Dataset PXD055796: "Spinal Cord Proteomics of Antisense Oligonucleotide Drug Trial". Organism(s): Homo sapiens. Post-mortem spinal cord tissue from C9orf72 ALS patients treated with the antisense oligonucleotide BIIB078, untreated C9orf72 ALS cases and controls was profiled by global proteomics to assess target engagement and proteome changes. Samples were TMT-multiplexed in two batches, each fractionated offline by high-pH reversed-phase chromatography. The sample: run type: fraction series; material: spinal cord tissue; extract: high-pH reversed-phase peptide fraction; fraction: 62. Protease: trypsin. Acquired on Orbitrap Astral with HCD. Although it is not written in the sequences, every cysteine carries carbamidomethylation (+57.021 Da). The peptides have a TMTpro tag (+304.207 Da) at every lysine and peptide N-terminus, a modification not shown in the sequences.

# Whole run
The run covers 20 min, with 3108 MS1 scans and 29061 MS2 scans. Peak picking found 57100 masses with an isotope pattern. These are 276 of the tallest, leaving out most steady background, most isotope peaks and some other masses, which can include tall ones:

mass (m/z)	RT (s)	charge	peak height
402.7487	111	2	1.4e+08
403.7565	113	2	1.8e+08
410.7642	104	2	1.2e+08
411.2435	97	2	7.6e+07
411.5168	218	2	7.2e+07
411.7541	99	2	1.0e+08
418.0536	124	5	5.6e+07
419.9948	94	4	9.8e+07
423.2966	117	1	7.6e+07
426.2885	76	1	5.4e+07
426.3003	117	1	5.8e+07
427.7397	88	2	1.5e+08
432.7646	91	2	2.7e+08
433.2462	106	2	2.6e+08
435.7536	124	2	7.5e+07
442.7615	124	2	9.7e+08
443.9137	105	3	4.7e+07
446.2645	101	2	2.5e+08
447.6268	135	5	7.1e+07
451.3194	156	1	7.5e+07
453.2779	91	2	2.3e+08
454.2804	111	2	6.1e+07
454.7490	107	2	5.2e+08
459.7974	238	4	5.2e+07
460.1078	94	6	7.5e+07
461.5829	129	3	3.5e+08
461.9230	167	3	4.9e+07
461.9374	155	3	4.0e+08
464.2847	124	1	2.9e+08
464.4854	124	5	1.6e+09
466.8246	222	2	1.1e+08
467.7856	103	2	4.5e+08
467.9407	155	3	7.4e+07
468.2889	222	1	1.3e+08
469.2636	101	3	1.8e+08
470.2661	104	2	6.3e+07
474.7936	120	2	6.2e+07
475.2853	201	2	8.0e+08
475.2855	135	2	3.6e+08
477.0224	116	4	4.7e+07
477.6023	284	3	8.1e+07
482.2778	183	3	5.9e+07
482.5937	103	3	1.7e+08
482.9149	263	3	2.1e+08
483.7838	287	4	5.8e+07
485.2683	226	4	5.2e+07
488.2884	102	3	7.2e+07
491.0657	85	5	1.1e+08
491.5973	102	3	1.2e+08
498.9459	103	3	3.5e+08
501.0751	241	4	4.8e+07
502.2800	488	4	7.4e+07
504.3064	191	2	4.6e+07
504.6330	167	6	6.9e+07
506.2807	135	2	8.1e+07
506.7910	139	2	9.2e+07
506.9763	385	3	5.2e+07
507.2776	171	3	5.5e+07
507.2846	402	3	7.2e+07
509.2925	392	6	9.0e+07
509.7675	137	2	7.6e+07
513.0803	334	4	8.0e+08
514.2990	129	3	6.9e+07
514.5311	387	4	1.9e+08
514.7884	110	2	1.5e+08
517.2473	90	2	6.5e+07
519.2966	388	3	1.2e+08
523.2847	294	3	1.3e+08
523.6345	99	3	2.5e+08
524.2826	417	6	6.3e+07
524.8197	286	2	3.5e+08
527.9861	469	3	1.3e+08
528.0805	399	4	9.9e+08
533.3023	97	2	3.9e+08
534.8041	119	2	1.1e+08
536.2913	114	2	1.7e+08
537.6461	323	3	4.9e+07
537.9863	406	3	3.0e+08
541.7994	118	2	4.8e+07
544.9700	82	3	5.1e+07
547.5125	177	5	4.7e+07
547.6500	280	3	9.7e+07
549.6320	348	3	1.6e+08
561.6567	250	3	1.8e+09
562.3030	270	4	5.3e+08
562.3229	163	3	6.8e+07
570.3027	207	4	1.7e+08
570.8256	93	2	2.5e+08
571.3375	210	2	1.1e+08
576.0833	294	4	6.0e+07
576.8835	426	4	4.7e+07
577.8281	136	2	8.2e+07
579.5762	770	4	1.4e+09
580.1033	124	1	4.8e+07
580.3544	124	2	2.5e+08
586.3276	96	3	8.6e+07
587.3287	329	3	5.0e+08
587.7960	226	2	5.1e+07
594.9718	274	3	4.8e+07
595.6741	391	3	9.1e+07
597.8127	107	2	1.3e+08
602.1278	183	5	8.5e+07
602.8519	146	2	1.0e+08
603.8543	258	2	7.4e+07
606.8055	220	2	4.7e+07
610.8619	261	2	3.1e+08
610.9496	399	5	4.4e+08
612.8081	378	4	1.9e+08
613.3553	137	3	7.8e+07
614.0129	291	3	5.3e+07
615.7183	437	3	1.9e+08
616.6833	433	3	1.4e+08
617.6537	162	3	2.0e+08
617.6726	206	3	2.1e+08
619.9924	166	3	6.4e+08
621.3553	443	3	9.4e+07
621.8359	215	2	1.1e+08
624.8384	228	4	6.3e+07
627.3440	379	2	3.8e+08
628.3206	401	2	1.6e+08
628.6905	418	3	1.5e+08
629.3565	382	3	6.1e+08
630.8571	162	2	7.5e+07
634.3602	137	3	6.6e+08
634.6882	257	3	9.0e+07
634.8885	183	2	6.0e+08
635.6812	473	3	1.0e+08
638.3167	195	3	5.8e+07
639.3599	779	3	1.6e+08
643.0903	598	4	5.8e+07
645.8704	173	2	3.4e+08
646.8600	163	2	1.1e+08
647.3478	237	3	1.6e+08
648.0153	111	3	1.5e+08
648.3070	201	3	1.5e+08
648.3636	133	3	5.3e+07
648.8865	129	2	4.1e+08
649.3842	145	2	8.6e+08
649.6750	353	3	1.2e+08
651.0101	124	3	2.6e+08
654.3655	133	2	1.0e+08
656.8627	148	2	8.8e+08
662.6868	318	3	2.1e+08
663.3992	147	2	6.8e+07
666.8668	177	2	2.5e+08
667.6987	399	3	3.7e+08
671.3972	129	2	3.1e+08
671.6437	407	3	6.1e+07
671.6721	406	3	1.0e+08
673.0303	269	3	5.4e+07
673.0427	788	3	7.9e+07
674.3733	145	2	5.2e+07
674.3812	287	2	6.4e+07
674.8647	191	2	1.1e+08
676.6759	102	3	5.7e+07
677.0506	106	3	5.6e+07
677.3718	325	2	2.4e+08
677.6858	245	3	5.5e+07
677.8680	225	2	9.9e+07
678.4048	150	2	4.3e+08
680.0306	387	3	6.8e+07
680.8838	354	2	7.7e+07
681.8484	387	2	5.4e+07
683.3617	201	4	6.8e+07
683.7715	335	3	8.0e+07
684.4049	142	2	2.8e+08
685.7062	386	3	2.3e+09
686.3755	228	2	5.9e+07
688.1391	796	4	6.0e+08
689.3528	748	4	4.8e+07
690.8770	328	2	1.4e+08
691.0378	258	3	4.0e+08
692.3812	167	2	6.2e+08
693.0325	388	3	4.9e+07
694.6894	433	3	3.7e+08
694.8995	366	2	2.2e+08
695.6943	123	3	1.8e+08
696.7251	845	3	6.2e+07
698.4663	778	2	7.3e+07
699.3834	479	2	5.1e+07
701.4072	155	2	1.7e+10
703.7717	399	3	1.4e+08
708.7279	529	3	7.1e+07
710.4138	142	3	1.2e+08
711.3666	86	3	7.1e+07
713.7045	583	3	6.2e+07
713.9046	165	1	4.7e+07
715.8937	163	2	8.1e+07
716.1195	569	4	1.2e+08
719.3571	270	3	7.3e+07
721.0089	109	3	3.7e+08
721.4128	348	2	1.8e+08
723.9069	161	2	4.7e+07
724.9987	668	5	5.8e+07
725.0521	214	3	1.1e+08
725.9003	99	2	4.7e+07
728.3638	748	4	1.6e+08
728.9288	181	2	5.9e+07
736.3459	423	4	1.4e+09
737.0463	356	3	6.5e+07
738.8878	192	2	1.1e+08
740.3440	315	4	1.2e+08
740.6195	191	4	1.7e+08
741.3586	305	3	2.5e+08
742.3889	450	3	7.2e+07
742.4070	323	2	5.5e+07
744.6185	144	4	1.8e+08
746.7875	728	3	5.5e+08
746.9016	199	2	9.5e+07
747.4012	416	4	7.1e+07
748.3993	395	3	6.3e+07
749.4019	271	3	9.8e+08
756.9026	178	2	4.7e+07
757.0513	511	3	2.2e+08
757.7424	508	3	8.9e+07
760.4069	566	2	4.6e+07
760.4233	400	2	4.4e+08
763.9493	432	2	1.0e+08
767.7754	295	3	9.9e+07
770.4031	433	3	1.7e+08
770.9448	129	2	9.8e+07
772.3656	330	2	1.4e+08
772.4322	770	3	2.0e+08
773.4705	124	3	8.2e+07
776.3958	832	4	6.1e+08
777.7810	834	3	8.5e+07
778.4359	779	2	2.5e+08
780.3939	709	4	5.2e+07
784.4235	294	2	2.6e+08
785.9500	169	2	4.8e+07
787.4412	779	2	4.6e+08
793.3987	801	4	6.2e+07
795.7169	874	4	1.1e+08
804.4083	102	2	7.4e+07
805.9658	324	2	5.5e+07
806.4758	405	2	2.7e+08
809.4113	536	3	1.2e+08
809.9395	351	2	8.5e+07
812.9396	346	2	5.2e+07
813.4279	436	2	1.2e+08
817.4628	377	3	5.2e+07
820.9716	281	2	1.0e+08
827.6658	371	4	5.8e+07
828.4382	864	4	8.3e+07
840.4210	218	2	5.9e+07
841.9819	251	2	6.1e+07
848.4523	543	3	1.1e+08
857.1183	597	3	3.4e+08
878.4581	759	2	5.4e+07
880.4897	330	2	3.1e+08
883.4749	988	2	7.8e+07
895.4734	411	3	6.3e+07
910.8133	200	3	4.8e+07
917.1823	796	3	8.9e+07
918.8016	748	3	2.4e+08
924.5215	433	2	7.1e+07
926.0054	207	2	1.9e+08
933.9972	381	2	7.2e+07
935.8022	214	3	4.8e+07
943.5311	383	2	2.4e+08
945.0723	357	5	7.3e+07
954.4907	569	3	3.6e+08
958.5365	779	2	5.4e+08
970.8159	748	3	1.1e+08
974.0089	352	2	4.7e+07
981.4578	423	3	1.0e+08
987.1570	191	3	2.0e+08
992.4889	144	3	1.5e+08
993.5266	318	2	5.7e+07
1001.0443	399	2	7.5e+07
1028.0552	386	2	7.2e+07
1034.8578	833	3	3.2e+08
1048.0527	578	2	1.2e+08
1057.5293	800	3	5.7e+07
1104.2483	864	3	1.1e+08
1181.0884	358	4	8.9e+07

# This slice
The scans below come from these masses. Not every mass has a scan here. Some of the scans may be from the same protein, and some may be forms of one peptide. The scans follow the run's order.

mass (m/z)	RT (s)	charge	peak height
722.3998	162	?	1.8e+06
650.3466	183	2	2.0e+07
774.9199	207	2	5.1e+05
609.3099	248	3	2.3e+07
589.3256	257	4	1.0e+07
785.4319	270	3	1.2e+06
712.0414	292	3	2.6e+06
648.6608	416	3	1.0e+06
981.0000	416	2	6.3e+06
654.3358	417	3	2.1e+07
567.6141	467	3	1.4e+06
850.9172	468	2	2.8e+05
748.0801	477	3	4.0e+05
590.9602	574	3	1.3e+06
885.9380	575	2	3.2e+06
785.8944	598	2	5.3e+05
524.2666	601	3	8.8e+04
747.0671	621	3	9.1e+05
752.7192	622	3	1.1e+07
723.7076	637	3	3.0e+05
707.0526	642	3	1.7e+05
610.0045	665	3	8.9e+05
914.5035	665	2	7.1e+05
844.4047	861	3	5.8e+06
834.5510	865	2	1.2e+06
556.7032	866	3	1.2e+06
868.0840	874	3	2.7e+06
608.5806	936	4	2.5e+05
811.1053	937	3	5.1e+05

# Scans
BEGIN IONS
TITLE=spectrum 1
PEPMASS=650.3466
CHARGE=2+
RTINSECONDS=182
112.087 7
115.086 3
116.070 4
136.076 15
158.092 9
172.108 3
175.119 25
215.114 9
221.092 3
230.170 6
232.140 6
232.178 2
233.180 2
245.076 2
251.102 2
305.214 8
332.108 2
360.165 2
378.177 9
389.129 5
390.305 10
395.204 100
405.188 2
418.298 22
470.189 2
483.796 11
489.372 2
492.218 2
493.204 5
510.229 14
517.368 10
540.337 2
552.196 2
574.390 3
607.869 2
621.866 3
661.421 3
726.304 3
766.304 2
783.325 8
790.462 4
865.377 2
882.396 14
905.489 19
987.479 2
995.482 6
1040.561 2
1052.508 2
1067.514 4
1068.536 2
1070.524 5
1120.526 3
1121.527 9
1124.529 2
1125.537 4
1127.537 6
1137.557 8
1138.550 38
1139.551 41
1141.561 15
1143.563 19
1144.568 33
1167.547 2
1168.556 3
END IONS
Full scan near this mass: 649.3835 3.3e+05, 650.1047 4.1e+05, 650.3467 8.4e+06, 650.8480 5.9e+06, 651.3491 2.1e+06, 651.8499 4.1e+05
Peptide: LVGSEDYGR
Chance of being right: 99%
Fragment annotation: 112.09 (Imm-R-NH3) | 136.08 (Imm-Y) | 158.09 (y1-NH3) | 175.12 (y1) | 215.11 (y2-NH3) | 221.09 (int. YG) | 232.14 (y2) | 245.08 (int. ED) | 305.21 (cleaved tag) | 332.11 (int. SED) | 378.18 (y3-NH3) | 389.13 (int. GSED) | 390.31 (a1) | 395.20 (y3) | 418.30 (b1) | 489.37 (a2) | 492.22 (y4-H2O) | 493.20 (y4-NH3) | 510.23 (y4) | 517.37 (b2) | 574.39 (b3) | 661.42 (b4) | 726.30 (y6) | 766.30 (y7-NH3) | 783.33 (y7) | 790.46 (b5) | 882.40 (y8) | 905.49 (b6)

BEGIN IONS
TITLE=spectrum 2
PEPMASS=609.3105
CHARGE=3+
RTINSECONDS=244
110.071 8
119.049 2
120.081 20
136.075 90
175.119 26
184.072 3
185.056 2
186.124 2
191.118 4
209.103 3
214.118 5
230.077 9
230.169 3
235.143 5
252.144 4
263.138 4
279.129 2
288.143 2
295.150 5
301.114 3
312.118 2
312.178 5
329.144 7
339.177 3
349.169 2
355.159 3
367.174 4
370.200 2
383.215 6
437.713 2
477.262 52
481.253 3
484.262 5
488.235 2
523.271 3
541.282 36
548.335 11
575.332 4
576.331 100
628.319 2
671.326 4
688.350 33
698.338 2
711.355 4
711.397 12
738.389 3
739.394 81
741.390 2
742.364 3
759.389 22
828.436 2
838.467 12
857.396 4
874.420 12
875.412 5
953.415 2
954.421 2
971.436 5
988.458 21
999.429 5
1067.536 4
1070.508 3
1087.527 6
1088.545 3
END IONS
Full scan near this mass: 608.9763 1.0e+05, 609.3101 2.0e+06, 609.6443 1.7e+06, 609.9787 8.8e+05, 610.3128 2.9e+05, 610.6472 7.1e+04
Peptide: GDVYVNDAFGTAHR
Chance of being right: 99%
Fragment annotation: 110.07 (Imm-H) | 120.08 (Imm-F) | 136.08 (Imm-Y) | 175.12 (y1) | 186.12 (int. VN-CO) | 209.10 (int. AH) | 214.12 (int. VN) | 230.08 (int. ND) | 235.14 (int. VY-CO) | 263.14 (int. VY) | 295.15 (y2-NH3) | 301.11 (int. NDA) | 312.18 (y2) | 329.14 (int. VND) | 367.17 (int. GTAH) | 383.22 (y3) | 437.71 (y8^2) | 477.26 (b2) | 484.26 (y4) | 523.27 (y5-H2O) | 541.28 (y5) | 548.34 (a3) | 576.33 (b3) | 671.33 (y6-NH3) | 688.35 (y6) | 711.40 (a4) | 739.39 (b4) | 742.36 (y7-NH3) | 759.39 (y7) | 838.47 (b5) | 857.40 (y8-NH3) | 874.42 (y8) | 971.44 (y9-NH3) | 988.46 (y9) | 1067.54 (b7) | 1070.51 (y10-NH3) | 1087.53 (y10)

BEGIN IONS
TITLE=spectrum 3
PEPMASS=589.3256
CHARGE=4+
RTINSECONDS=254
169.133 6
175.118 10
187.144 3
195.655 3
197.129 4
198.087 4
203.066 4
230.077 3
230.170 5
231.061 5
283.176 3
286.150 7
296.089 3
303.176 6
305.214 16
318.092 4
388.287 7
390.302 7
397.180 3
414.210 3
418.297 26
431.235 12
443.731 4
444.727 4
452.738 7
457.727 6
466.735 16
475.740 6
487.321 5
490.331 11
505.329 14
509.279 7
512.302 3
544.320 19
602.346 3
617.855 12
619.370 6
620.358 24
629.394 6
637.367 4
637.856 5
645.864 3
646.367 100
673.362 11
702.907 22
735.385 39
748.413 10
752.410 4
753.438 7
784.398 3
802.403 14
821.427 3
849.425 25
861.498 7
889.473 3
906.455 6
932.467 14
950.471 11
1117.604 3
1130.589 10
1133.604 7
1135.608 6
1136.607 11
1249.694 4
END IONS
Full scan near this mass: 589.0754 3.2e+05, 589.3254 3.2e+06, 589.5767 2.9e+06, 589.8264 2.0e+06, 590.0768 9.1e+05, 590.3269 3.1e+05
Peptide: LSDDNTIGKEEIQQR
Chance of being right: 99%
Fragment annotation: 175.12 (y1) | 203.07 (int. SD) | 230.08 (int. DN) | 231.06 (int. DD) | 286.15 (y2-NH3) | 303.18 (y2) | 305.21 (cleaved tag) | 318.09 (int. SDD) | 390.30 (a1) | 414.21 (y3-NH3) | 418.30 (b1) | 431.24 (y3) | 487.32 (b2-H2O) | 490.33 (int. GK) | 505.33 (b2) | 544.32 (y4) | 602.35 (b3-H2O) | 617.86 (y7^2) | 619.37 (int. GKE) | 620.36 (b3) | 637.37 (y8-H2O^2) | 637.86 (y8-NH3^2) | 646.37 (y8^2) | 673.36 (y5) | 702.91 (y9^2) | 735.39 (b4) | 748.41 (int. GKEE) | 753.44 (y10^2) | 784.40 (y6-H2O) | 802.40 (y6) | 821.43 (a5) | 849.43 (b5) | 932.47 (b6-H2O) | 950.47 (b6)

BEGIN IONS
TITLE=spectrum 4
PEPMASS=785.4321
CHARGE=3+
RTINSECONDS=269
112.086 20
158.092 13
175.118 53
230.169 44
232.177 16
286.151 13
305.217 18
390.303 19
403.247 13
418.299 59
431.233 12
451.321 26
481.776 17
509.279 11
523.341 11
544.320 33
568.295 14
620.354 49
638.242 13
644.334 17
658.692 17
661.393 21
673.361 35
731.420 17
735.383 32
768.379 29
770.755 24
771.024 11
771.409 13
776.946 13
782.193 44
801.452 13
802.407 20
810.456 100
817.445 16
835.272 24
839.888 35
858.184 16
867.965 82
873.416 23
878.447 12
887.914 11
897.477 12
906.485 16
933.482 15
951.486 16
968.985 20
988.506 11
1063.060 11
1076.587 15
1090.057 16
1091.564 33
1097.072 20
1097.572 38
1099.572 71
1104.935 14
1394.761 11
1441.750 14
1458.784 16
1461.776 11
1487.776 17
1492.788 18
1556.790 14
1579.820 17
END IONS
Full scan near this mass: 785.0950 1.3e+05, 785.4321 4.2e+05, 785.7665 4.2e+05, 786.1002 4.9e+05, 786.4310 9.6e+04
The same neutral mass as scan 3, at another charge and at about the same time. Shared peaks include scan 3's b1, b3, b4, y1, y3, y4, y5 and y6.
Peptide: LSDDNTIGKEEIQQR
Chance of being right: 99%
Fragment annotation: 112.09 (Imm-R-NH3) | 158.09 (y1-NH3) | 175.12 (y1) | 286.15 (y2-NH3) | 390.30 (a1) | 418.30 (b1) | 431.23 (y3) | 544.32 (y4) | 620.35 (b3) | 673.36 (y5) | 735.38 (b4) | 776.95 (b9^2) | 801.45 (y11-H2O^2) | 802.41 (y6) | 810.46 (y11^2) | 867.97 (y12^2) | 897.48 (b11-NH3^2) | 968.99 (y14^2)

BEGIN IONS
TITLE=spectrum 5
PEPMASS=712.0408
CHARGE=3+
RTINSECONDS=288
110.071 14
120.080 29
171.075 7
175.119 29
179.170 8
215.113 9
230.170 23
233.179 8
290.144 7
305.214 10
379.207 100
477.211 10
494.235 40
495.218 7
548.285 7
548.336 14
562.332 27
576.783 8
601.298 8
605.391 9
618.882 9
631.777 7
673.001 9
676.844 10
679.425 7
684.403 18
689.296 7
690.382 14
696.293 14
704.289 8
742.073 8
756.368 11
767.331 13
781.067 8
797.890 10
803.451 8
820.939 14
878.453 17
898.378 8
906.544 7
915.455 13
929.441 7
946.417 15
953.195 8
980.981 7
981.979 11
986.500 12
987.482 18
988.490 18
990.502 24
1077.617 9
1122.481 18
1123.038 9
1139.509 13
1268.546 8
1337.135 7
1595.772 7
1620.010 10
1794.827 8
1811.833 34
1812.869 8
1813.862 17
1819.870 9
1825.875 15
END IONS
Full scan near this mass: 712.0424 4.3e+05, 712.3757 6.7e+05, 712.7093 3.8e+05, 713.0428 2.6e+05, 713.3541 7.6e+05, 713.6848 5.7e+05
Peptide: EKEQLMASDDFGR
Chance of being right: 99%
Fragment annotation: 120.08 (Imm-F) | 175.12 (y1) | 215.11 (y2-NH3) | 305.21 (cleaved tag) | 379.21 (y3) | 477.21 (y4-NH3) | 494.24 (y4) | 562.33 (b4^2) | 618.88 (b5^2) | 684.40 (b6^2) | 696.29 (y6) | 767.33 (y7) | 820.94 (b9^2) | 878.45 (b10^2) | 898.38 (y8) | 1122.48 (y10-NH3) | 1139.51 (y10) | 1268.55 (y11)

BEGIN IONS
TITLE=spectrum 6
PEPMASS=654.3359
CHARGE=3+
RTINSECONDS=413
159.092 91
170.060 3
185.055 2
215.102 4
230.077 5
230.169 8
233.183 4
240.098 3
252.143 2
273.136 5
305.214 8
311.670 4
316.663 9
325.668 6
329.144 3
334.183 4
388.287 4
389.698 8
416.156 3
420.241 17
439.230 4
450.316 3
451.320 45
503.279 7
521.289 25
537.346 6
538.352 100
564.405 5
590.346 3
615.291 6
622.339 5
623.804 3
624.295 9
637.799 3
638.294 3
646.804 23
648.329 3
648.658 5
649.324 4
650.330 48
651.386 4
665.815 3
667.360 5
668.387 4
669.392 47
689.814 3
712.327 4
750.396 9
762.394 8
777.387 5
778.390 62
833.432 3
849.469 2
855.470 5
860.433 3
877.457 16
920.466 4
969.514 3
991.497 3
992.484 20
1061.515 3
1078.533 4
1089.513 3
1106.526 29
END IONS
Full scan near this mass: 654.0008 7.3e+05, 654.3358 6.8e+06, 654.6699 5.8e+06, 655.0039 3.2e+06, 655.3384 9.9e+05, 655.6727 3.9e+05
Peptide: DTEQVDNWMSK
Chance of being right: 99%
Fragment annotation: 159.09 (Imm-W) | 215.10 (int. VD) | 230.08 (int. DN) | 305.21 (cleaved tag) | 329.14 (int. VDN) | 416.16 (int. DNW) | 420.24 (b1) | 451.32 (y1) | 503.28 (b2-H2O) | 521.29 (b2) | 538.35 (y2) | 622.34 (a3) | 648.33 (prec-H2O^3) | 648.66 (prec-NH3^3) | 650.33 (b3) | 651.39 (y3-H2O) | 669.39 (y3) | 750.40 (a4) | 778.39 (b4) | 855.47 (y4) | 860.43 (b5-NH3) | 877.46 (b5) | 969.51 (y5) | 992.48 (b6) | 1078.53 (a7) | 1106.53 (b7)

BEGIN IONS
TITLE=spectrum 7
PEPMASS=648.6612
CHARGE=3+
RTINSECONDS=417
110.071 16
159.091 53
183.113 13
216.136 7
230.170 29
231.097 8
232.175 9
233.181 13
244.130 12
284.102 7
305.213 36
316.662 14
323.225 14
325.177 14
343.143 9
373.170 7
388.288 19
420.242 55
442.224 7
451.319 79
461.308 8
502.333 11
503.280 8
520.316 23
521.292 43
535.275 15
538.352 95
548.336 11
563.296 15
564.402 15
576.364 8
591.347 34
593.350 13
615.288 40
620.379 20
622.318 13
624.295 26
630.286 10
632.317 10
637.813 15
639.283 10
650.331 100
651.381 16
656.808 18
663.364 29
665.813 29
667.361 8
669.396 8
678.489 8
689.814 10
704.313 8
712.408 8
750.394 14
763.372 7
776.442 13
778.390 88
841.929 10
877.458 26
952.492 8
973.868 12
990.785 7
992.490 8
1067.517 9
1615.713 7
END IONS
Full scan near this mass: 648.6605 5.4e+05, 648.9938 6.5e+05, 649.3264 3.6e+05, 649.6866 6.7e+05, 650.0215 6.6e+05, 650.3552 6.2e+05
Relative to scan 6, the neutral mass is about 17.02 Da lighter. The peaks in common include scan 6's b2, b3, b4, b5, b6, y1, y2 and y3. Moved by the same mass: that scan's y5 to 952.49.
Peptide: DTEQVDN[Ammonia-loss]WMSK
Chance of being right: 75%
Fragment annotation: 159.09 (Imm-W) | 231.10 (int. TE) | 284.10 (int. N[Ammonia-loss]W) | 305.21 (cleaved tag) | 420.24 (b1) | 451.32 (y1) | 503.28 (b2-H2O) | 521.29 (b2) | 538.35 (y2) | 632.32 (b3-H2O) | 650.33 (b3) | 651.38 (y3-H2O) | 669.40 (y3) | 750.39 (a4) | 778.39 (b4) | 877.46 (b5) | 952.49 (y5) | 992.49 (b6) | 1067.52 (y6)

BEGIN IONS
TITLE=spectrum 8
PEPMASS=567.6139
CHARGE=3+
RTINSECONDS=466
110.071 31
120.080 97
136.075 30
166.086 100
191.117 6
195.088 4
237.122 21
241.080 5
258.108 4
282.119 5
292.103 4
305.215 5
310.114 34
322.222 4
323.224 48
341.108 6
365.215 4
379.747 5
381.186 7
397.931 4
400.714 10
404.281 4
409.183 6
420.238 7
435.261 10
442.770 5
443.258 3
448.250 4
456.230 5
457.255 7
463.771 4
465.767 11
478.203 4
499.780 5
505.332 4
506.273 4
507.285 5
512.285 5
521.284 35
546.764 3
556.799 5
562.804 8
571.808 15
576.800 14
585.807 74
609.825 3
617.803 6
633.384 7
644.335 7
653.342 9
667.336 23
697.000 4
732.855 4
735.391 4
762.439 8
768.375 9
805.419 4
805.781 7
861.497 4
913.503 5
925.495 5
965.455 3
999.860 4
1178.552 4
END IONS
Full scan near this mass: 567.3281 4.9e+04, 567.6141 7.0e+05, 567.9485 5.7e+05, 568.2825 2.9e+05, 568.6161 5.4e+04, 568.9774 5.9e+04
Peptide: DGHVSLQEYMAF
Chance of being right: 99%
Fragment annotation: 110.07 (Imm-H) | 120.08 (Imm-F) | 136.08 (Imm-Y) | 166.09 (y1) | 195.09 (int. GH) | 237.12 (y2) | 258.11 (int. QE) | 305.22 (cleaved tag) | 381.19 (int. GHVS) | 400.71 (b5^2) | 420.24 (b1) | 448.25 (b6-H2O^2) | 457.26 (b6^2) | 521.28 (b7^2) | 576.80 (b8-H2O^2) | 585.81 (b8^2) | 667.34 (b9^2) | 732.86 (b10^2) | 768.38 (b11^2) | 913.50 (b6)

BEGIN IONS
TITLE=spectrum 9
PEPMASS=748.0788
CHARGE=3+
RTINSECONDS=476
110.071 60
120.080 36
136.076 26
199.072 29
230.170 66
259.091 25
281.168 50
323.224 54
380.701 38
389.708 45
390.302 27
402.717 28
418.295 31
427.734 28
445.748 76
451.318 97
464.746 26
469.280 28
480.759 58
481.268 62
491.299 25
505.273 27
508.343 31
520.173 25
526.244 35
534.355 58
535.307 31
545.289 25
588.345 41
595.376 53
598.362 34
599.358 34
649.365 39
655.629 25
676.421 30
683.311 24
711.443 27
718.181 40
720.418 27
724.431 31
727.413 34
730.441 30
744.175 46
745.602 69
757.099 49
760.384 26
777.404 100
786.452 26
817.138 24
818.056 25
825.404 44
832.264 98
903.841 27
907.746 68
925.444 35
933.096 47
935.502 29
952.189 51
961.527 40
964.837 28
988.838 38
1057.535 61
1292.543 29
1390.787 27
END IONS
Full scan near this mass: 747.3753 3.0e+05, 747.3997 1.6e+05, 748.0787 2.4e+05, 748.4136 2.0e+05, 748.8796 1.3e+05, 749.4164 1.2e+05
Peptide: GQATDIAIQAEEIM[Oxidation]K
Chance of being right: 90%
Fragment annotation: 451.32 (y1) | 534.36 (y2-CH4SO) | 598.36 (y2) | 711.44 (y3) | 760.38 (b5-NH3) | 777.40 (b5) | 961.53 (b7)

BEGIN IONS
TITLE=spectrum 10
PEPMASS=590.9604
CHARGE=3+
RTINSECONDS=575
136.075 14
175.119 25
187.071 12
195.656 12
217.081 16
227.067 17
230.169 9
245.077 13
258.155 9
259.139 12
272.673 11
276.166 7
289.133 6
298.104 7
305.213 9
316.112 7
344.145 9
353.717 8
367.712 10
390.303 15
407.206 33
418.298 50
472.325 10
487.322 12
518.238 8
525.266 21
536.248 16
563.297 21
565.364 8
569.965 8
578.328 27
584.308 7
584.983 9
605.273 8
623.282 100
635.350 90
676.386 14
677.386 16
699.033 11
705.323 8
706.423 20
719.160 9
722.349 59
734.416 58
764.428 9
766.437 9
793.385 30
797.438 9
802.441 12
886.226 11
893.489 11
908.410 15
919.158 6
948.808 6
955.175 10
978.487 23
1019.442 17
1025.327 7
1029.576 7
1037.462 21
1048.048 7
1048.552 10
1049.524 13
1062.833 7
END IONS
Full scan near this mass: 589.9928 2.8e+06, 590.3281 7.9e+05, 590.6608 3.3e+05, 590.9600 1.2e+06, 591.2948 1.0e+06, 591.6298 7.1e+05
Peptide: ICGVEDAVSEMTR
Chance of being right: 99%
Fragment annotation: 175.12 (y1) | 187.07 (int. DA) | 217.08 (int. SE) | 227.07 (int. ED-H2O) | 245.08 (int. ED) | 258.16 (y2-H2O) | 259.14 (y2-NH3) | 276.17 (y2) | 298.10 (int. EDA-H2O) | 305.21 (cleaved tag) | 316.11 (int. EDA) | 344.15 (int. VED) | 390.30 (a1) | 407.21 (y3) | 418.30 (b1) | 518.24 (y4-H2O) | 536.25 (y4) | 578.33 (b2) | 605.27 (y5-H2O) | 623.28 (y5) | 635.35 (b3) | 705.32 (y6-NH3) | 706.42 (a4) | 722.35 (y6) | 734.42 (b4) | 793.39 (y7) | 908.41 (y8) | 978.49 (b6) | 1019.44 (y9-H2O) | 1037.46 (y9) | 1049.52 (b7)

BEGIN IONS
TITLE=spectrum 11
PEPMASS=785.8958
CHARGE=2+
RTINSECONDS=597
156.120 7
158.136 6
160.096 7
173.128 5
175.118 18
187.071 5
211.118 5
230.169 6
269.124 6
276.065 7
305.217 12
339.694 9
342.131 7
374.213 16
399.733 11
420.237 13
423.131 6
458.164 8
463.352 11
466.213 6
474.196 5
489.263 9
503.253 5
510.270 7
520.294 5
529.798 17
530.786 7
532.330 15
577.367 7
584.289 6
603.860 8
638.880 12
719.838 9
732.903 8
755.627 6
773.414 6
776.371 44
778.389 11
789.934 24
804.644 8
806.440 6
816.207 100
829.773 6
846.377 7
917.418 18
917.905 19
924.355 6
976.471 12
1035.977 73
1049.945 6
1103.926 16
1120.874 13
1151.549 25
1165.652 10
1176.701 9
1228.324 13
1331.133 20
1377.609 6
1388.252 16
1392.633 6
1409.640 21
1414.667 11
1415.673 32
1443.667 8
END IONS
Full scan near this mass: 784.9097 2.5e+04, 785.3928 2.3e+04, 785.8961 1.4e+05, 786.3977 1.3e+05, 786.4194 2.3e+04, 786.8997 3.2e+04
Peptide: DIFDCLEGAAR
Chance of being right: 90%
Fragment annotation: 175.12 (y1) | 374.21 (y4) | 420.24 (b1) | 503.25 (y5) | 776.37 (y7) | 1151.55 (y10)

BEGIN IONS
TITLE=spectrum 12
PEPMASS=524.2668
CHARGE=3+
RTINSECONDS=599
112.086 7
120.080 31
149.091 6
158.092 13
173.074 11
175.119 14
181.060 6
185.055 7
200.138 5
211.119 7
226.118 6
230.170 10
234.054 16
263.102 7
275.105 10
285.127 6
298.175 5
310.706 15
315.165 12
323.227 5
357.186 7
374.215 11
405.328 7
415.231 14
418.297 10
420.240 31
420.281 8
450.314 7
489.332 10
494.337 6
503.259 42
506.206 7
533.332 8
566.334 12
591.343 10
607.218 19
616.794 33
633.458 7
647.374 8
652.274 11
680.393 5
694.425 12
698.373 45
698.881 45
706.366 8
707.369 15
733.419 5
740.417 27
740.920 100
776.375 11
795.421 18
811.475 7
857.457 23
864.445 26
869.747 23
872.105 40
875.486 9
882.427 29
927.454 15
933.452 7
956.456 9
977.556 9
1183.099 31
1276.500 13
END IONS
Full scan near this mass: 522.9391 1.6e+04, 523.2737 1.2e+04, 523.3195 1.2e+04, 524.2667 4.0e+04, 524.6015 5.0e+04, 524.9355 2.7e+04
Same neutral mass as scan 11, in a different charge state and at about the same time. The peaks in common include scan 11's b1, y1, y4, y5 and y7.
Peptide: DIFDCLEGAAR
Chance of being right: 99%
Fragment annotation: 112.09 (Imm-R-NH3) | 120.08 (Imm-F) | 158.09 (y1-NH3) | 175.12 (y1) | 357.19 (y4-NH3) | 374.22 (y4) | 420.24 (b1) | 503.26 (y5) | 533.33 (b2) | 680.39 (b3) | 776.38 (y7) | 795.42 (b4)

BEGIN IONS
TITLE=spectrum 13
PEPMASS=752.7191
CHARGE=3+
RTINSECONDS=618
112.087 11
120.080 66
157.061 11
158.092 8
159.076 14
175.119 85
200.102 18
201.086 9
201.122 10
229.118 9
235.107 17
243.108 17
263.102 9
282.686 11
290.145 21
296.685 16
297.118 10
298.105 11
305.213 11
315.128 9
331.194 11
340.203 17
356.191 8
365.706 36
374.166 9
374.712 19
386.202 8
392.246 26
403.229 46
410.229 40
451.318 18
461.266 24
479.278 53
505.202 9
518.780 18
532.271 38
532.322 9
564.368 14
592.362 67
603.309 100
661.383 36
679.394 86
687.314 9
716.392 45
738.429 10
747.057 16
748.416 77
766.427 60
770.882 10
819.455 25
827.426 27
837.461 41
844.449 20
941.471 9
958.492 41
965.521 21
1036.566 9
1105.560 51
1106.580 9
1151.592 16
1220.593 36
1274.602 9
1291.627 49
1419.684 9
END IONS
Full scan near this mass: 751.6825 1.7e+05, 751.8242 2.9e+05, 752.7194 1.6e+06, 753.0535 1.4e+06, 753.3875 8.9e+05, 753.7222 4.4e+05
Peptide: SSLSSAQADFNQLAELDR
Chance of being right: 99%
Fragment annotation: 112.09 (Imm-R-NH3) | 120.08 (Imm-F) | 158.09 (y1-NH3) | 159.08 (int. SA) | 175.12 (y1) | 200.10 (int. AQ) | 201.09 (int. AE) | 201.12 (int. SL) | 229.12 (int. LD) | 235.11 (int. DF-CO) | 243.11 (int. NQ) | 263.10 (int. DF) | 290.15 (y2) | 305.21 (cleaved tag) | 315.13 (int. QAD) | 356.19 (int. NQL) | 374.17 (int. SSAQ) | 386.20 (y3-NH3) | 392.25 (b1) | 403.23 (y3) | 461.27 (b2-H2O) | 479.28 (b2) | 505.20 (int. DFNQ) | 532.27 (y4) | 564.37 (a3) | 592.36 (b3) | 603.31 (y5) | 661.38 (b4-H2O) | 679.39 (b4) | 716.39 (y6) | 738.43 (a5) | 748.42 (b5-H2O) | 766.43 (b5) | 819.46 (b6-H2O) | 827.43 (y7-NH3) | 837.46 (b6) | 844.45 (y7) | 941.47 (y8-NH3) | 958.49 (y8) | 965.52 (b7) | 1036.57 (b8) | 1105.56 (y9) | 1151.59 (b9) | 1220.59 (y10) | 1274.60 (y11-NH3) | 1291.63 (y11) | 1419.68 (y12)

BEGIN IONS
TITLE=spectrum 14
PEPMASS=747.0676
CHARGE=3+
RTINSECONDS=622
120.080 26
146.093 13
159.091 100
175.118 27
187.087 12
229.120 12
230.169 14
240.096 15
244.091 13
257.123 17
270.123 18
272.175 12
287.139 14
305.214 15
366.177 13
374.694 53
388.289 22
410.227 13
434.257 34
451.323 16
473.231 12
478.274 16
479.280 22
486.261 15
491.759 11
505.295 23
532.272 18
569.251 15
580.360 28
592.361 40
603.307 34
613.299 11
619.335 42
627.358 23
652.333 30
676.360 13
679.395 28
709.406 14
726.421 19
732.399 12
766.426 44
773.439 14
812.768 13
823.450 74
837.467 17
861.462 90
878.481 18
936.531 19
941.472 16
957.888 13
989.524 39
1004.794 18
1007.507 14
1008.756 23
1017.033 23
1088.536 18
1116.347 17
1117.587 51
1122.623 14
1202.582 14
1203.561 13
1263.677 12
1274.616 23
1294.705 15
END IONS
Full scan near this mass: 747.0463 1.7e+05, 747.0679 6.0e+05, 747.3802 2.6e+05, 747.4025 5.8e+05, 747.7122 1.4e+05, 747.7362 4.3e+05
Peptide: EANELQQWINEKE
Chance of being right: 99%
Fragment annotation: 159.09 (Imm-W) | 305.21 (cleaved tag) | 434.26 (b1) | 505.30 (b2) | 580.36 (y2) | 619.34 (b3) | 709.41 (y3) | 823.45 (y4) | 861.46 (b5) | 936.53 (y5) | 989.52 (b6) | 1117.59 (b7) | 1122.62 (y6)

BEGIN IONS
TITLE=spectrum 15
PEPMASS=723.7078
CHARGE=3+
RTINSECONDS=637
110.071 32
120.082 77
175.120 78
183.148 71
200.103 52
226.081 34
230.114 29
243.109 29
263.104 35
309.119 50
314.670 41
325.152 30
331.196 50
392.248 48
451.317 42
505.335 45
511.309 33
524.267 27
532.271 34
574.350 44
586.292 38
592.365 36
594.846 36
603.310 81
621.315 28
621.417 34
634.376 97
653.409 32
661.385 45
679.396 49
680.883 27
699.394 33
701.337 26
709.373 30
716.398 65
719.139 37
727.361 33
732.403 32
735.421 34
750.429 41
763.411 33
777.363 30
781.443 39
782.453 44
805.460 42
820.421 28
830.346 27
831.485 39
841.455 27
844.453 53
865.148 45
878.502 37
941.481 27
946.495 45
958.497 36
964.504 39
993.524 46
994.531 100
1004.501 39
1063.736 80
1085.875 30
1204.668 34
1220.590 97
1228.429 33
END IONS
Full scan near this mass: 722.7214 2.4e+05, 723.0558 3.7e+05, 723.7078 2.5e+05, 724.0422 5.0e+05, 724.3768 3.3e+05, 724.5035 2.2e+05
Against scan 13, the neutral mass is about 87.03 Da lighter. The peaks in common include scan 13's b1, y1, y4, y5, y6, y7, y8 and y10. Moved by the same mass: scan 13's b3 to 505.34 (b2 here), b4 to 592.37 (b3 here), b5 to 679.40 (b4 here), b6 to 750.43 (b5 here), b7 to 878.50 (b6 here).
Peptide: SLSSAQADFNQLAELDR
Chance of being right: 99%
Fragment annotation: 120.08 (Imm-F) | 175.12 (y1) | 392.25 (b1) | 505.34 (b2) | 532.27 (y4) | 574.35 (b3-H2O) | 586.29 (y5-NH3) | 592.37 (b3) | 603.31 (y5) | 661.39 (b4-H2O) | 679.40 (b4) | 701.34 (y12-H2O^2) | 716.40 (y6) | 750.43 (b5) | 844.45 (y7) | 878.50 (b6) | 941.48 (y8-NH3) | 958.50 (y8) | 1220.59 (y10)

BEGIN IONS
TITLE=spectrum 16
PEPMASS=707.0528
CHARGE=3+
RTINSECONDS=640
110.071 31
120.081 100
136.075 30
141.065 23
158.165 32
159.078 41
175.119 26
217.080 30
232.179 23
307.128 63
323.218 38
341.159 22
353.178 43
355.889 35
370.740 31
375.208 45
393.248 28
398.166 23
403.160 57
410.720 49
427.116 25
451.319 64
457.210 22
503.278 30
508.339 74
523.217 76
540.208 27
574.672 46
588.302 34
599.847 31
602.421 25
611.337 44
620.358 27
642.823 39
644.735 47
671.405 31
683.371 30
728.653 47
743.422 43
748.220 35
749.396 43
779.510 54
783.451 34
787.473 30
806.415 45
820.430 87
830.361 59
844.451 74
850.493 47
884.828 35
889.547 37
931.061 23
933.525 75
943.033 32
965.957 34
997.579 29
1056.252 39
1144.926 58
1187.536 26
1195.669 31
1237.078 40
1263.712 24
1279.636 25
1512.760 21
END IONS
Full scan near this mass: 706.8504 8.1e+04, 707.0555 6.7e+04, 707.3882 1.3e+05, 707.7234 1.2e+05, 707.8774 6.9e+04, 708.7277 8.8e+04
Peptide: SEVEALLASEDYGK
Chance of being right: 99%
Fragment annotation: 136.08 (Imm-Y) | 451.32 (y1) | 503.28 (b2-H2O) | 508.34 (y2) | 620.36 (b3) | 671.41 (y3) | 749.40 (b4) | 820.43 (b5) | 933.53 (b6)

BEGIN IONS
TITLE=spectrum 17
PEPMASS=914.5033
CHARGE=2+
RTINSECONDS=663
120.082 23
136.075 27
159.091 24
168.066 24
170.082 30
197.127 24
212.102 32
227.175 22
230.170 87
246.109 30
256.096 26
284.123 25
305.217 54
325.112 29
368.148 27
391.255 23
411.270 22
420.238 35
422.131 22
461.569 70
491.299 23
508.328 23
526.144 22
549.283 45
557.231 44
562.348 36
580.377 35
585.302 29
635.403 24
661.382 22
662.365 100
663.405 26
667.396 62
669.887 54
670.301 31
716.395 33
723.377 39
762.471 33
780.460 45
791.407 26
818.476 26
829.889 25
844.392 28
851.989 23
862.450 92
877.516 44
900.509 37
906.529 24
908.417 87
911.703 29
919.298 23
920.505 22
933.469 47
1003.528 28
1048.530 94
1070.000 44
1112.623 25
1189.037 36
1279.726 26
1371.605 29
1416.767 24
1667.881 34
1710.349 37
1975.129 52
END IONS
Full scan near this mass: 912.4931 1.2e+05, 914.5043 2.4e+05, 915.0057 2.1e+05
Peptide: DEIEAWISEK
Chance of being right: 99%
Fragment annotation: 159.09 (Imm-W) | 305.22 (cleaved tag) | 420.24 (b1) | 549.28 (b2) | 562.35 (y2-H2O) | 662.37 (b3) | 667.40 (y3) | 762.47 (y4-H2O) | 791.41 (b4) | 862.45 (b5) | 1048.53 (b6) | 1279.73 (y8)

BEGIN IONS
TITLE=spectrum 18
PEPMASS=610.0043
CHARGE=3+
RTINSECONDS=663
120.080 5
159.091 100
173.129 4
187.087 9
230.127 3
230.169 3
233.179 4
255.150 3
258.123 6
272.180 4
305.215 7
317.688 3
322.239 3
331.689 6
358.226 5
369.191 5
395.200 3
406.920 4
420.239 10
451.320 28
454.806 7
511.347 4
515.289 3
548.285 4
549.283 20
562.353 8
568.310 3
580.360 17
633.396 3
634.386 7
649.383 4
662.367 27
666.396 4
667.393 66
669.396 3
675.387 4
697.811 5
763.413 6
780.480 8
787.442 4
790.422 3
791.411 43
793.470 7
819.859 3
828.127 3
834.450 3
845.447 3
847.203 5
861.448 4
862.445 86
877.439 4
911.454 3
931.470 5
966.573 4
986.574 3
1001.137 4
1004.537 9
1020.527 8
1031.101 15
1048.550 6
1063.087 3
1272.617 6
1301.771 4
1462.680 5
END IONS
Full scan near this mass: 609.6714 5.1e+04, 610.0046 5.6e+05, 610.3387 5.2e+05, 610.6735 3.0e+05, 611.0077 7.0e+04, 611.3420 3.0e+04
Same neutral mass as scan 17, at another charge and at about the same time. The peaks in common include scan 17's b1, b2, b3, b4, b5 and y3.
Peptide: DEIEAWISEK
Chance of being right: 99%
Fragment annotation: 159.09 (Imm-W) | 230.13 (int. AW-CO) | 258.12 (int. AW) | 305.22 (cleaved tag) | 420.24 (b1) | 451.32 (y1) | 549.28 (b2) | 562.35 (y2-H2O) | 580.36 (y2) | 649.38 (y3-H2O) | 662.37 (b3) | 667.39 (y3) | 763.41 (a4) | 780.48 (y4) | 791.41 (b4) | 834.45 (a5) | 862.45 (b5)

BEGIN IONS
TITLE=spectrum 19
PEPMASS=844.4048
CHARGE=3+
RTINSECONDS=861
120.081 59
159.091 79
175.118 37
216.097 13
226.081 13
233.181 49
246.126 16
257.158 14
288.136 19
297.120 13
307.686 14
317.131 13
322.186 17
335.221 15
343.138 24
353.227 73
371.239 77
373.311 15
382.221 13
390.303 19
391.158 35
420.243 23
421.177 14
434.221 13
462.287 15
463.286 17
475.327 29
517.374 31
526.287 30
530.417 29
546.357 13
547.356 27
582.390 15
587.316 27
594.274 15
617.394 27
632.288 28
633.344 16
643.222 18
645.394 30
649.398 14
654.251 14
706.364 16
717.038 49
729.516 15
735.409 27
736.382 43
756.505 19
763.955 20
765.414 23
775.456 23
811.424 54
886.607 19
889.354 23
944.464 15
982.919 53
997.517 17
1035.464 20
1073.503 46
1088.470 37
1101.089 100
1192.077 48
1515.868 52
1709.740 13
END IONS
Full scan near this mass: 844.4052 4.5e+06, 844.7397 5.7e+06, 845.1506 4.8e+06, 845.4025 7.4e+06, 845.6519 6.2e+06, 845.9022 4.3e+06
Peptide: SAFNSWFENAEEDLTDPVR
Chance of being right: 90%
Fragment annotation: 120.08 (Imm-F) | 159.09 (Imm-W) | 175.12 (y1) | 257.16 (y2-NH3) | 353.23 (y3-H2O) | 371.24 (y3) | 391.16 (int. FEN) | 463.29 (b2) | 587.32 (y5) | 811.42 (b5) | 944.46 (y8) | 997.52 (b6) | 1073.50 (y9)

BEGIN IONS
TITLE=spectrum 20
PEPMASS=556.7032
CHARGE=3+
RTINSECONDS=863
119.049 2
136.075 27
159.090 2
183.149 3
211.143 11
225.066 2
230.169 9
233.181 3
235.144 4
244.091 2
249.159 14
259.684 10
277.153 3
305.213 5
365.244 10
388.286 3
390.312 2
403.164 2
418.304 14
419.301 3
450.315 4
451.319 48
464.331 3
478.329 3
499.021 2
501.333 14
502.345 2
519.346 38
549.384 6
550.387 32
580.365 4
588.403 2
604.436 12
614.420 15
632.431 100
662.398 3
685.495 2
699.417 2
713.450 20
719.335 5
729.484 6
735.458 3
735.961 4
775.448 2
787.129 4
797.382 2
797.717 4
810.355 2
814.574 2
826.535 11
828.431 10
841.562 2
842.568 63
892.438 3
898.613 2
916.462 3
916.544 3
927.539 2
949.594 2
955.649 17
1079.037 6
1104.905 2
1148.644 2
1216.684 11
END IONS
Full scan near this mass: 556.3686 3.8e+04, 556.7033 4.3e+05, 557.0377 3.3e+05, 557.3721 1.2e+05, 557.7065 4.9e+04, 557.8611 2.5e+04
Peptide: LTIPILYVK
Chance of being right: 99%
Fragment annotation: 136.08 (Imm-Y) | 183.15 (int. IP-CO) | 211.14 (int. IP) | 249.16 (int. LY-CO) | 277.15 (int. LY) | 305.21 (cleaved tag) | 451.32 (y1) | 501.33 (b2-H2O) | 519.35 (b2) | 550.39 (y2) | 604.44 (a3) | 614.42 (b3-H2O) | 632.43 (b3) | 713.45 (y3) | 729.48 (b4) | 814.57 (a5) | 826.54 (y4) | 842.57 (b5) | 955.65 (b6)

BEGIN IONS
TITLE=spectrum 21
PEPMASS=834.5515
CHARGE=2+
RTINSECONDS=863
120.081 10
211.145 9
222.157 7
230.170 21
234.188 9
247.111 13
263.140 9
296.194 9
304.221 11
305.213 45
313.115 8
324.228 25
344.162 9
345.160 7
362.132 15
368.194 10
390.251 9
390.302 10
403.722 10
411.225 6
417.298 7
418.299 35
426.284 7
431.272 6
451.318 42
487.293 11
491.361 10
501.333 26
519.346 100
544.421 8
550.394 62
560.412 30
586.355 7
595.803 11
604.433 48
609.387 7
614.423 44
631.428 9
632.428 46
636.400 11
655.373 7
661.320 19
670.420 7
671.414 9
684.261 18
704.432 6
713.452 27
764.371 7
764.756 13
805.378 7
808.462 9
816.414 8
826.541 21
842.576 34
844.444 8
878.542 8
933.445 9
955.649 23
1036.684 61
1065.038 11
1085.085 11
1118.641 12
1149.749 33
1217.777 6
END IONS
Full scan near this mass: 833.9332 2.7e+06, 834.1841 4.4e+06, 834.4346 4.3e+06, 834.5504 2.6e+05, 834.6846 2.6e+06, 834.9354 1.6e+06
The same neutral mass as scan 20, at another charge and at about the same time. The peaks in common include scan 20's b2, b3, b5, b6, y1, y2, y3 and y4.
Peptide: LTIPILYVK
Chance of being right: 99%
Fragment annotation: 211.15 (int. IP) | 263.14 (int. YV) | 305.21 (cleaved tag) | 324.23 (int. IPI) | 390.30 (a1) | 418.30 (b1) | 451.32 (y1) | 487.29 (int. PILY) | 491.36 (a2) | 501.33 (b2-H2O) | 519.35 (b2) | 550.39 (y2) | 604.43 (a3) | 614.42 (b3-H2O) | 632.43 (b3) | 713.45 (y3) | 826.54 (y4) | 842.58 (b5) | 955.65 (b6) | 1036.68 (y6) | 1149.75 (y7) | 1217.78 (b8)

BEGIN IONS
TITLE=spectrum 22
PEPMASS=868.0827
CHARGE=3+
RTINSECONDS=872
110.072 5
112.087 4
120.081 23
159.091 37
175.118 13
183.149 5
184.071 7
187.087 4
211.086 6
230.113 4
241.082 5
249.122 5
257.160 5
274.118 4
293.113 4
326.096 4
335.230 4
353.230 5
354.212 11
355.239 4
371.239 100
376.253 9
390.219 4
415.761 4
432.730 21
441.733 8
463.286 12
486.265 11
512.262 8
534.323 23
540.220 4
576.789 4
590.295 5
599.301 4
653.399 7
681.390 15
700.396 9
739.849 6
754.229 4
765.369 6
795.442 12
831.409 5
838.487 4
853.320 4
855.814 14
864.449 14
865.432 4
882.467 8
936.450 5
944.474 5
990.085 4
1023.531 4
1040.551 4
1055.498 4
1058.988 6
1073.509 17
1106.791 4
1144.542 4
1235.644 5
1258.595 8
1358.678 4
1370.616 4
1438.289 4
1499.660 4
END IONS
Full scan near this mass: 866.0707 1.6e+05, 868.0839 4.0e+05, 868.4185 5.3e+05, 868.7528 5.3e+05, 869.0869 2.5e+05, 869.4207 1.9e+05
Relative to scan 19, the neutral mass is about 71.03 Da heavier. The peaks in common include scan 19's y1, y3, y8 and y9. Shifted by that mass: scan 19's b2 to 534.32 (b3 here), b5 to 882.47 (b6 here).
Peptide: ASAFNSWFENAEEDLTDPVR
Chance of being right: 99%
Fragment annotation: 112.09 (Imm-R-NH3) | 120.08 (Imm-F) | 159.09 (Imm-W) | 175.12 (y1) | 257.16 (y2-NH3) | 274.12 (int. SW) | 353.23 (y3-H2O) | 354.21 (y3-NH3) | 371.24 (y3) | 376.25 (b1) | 463.29 (b2) | 486.27 (y4) | 534.32 (b3) | 653.40 (a4) | 681.39 (b4) | 700.40 (y6) | 795.44 (b5) | 864.45 (b6-H2O) | 865.43 (b6-NH3) | 882.47 (b6) | 944.47 (y8) | 1055.50 (y9-H2O) | 1073.51 (y9) | 1144.54 (y10) | 1258.60 (y11) | 1370.62 (y12-NH3)

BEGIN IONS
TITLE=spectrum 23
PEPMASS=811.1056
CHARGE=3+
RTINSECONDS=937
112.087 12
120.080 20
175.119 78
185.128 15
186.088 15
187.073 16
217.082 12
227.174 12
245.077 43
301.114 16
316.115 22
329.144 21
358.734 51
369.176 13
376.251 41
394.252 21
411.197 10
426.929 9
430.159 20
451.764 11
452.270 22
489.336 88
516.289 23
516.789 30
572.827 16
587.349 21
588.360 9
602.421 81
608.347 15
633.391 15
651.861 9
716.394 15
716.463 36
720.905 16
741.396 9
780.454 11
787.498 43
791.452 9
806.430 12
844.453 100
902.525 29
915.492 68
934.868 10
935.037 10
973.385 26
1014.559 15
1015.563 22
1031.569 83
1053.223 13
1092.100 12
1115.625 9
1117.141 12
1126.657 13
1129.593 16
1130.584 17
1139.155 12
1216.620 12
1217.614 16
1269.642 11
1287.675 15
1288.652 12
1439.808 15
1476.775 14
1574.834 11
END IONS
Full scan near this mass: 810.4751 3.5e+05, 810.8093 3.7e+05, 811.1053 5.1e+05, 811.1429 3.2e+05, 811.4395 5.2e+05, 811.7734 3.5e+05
Peptide: ALINADELASDVAGAEALLDR
Chance of being right: 99%
Fragment annotation: 112.09 (Imm-R-NH3) | 175.12 (y1) | 185.13 (int. LA) | 186.09 (int. NA) | 187.07 (int. AD) | 217.08 (int. DE-CO) | 227.17 (int. LI) | 245.08 (int. DE) | 301.11 (int. NAD) | 316.12 (int. ADE) | 329.14 (int. AGAE) | 376.25 (b1) | 430.16 (int. NADE) | 489.34 (b2) | 587.35 (y5) | 602.42 (b3) | 716.39 (y6) | 716.46 (b4) | 787.50 (b5) | 844.45 (y8) | 902.53 (b6) | 915.49 (y9) | 1014.56 (y10) | 1031.57 (b7) | 1126.66 (b8-H2O) | 1129.59 (y11) | 1216.62 (y12) | 1217.61 (y12 isotope) | 1269.64 (y13-H2O)

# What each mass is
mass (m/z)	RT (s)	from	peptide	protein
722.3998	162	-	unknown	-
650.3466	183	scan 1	LVGSEDYGR	SPTAN1
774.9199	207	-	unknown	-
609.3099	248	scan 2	GDVYVNDAFGTAHR	PGK1 (or a close relative)
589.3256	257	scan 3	LSDDNTIGKEEIQQR	SPTAN1
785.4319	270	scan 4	LSDDNTIGKEEIQQR	SPTAN1
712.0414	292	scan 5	EKEQLMASDDFGR	SPTAN1
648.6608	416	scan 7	DTEQVDN[Ammonia-loss]WMSK (uncertain)	SPTAN1, if the peptide is right
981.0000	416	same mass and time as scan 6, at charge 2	DTEQVDNWMSK	SPTAN1
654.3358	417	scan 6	DTEQVDNWMSK	SPTAN1
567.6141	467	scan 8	DGHVSLQEYMAF	SPTAN1
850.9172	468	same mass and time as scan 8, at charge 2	DGHVSLQEYMAF	SPTAN1
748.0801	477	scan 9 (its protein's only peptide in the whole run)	GQATDIAIQAEEIM[Oxidation]K	CLPP (rests on one peptide)
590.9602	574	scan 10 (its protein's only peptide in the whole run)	ICGVEDAVSEMTR	PSPH (rests on one peptide)
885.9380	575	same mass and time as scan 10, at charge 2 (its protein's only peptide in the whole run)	ICGVEDAVSEMTR	PSPH (rests on one peptide)
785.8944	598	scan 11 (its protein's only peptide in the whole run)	DIFDCLEGAAR	TSSC4 (rests on one peptide)
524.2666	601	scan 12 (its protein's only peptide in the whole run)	DIFDCLEGAAR	TSSC4 (rests on one peptide)
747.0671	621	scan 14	EANELQQWINEKE	SPTAN1
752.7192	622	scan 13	SSLSSAQADFNQLAELDR	SPTAN1
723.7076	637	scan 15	SLSSAQADFNQLAELDR	SPTAN1
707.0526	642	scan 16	SEVEALLASEDYGK	SPTAN1
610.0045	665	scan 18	DEIEAWISEK	SPTAN1
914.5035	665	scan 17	DEIEAWISEK	SPTAN1
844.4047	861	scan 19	SAFNSWFENAEEDLTDPVR	SPTAN1
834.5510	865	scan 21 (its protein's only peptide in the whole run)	LTIPILYVK	GSK3A (rests on one peptide)
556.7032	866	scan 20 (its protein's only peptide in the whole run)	LTIPILYVK	GSK3A (rests on one peptide)
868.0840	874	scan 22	ASAFNSWFENAEEDLTDPVR	SPTAN1
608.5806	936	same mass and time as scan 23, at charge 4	ALINADELASDVAGAEALLDR	SPTAN1
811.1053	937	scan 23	ALINADELASDVAGAEALLDR	SPTAN1

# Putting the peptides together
- Scans 1, 3, 4, 5, 6, 8, 13, 14, 15, 16, 17, 18, 19, 22 and 23: 13 peptides of Spectrin alpha chain, non-erythrocytic 1 (SPTAN1, Q13813). These scans cover residues 273-285, 382-402, 475-485, 1099-1111, 1561-1570, 1675-1688, 1786-1794, 1830-1844, 2100-2119, 2138-2155 and 2383-2394 of its 2472 residues. Scan 7 may belong here too.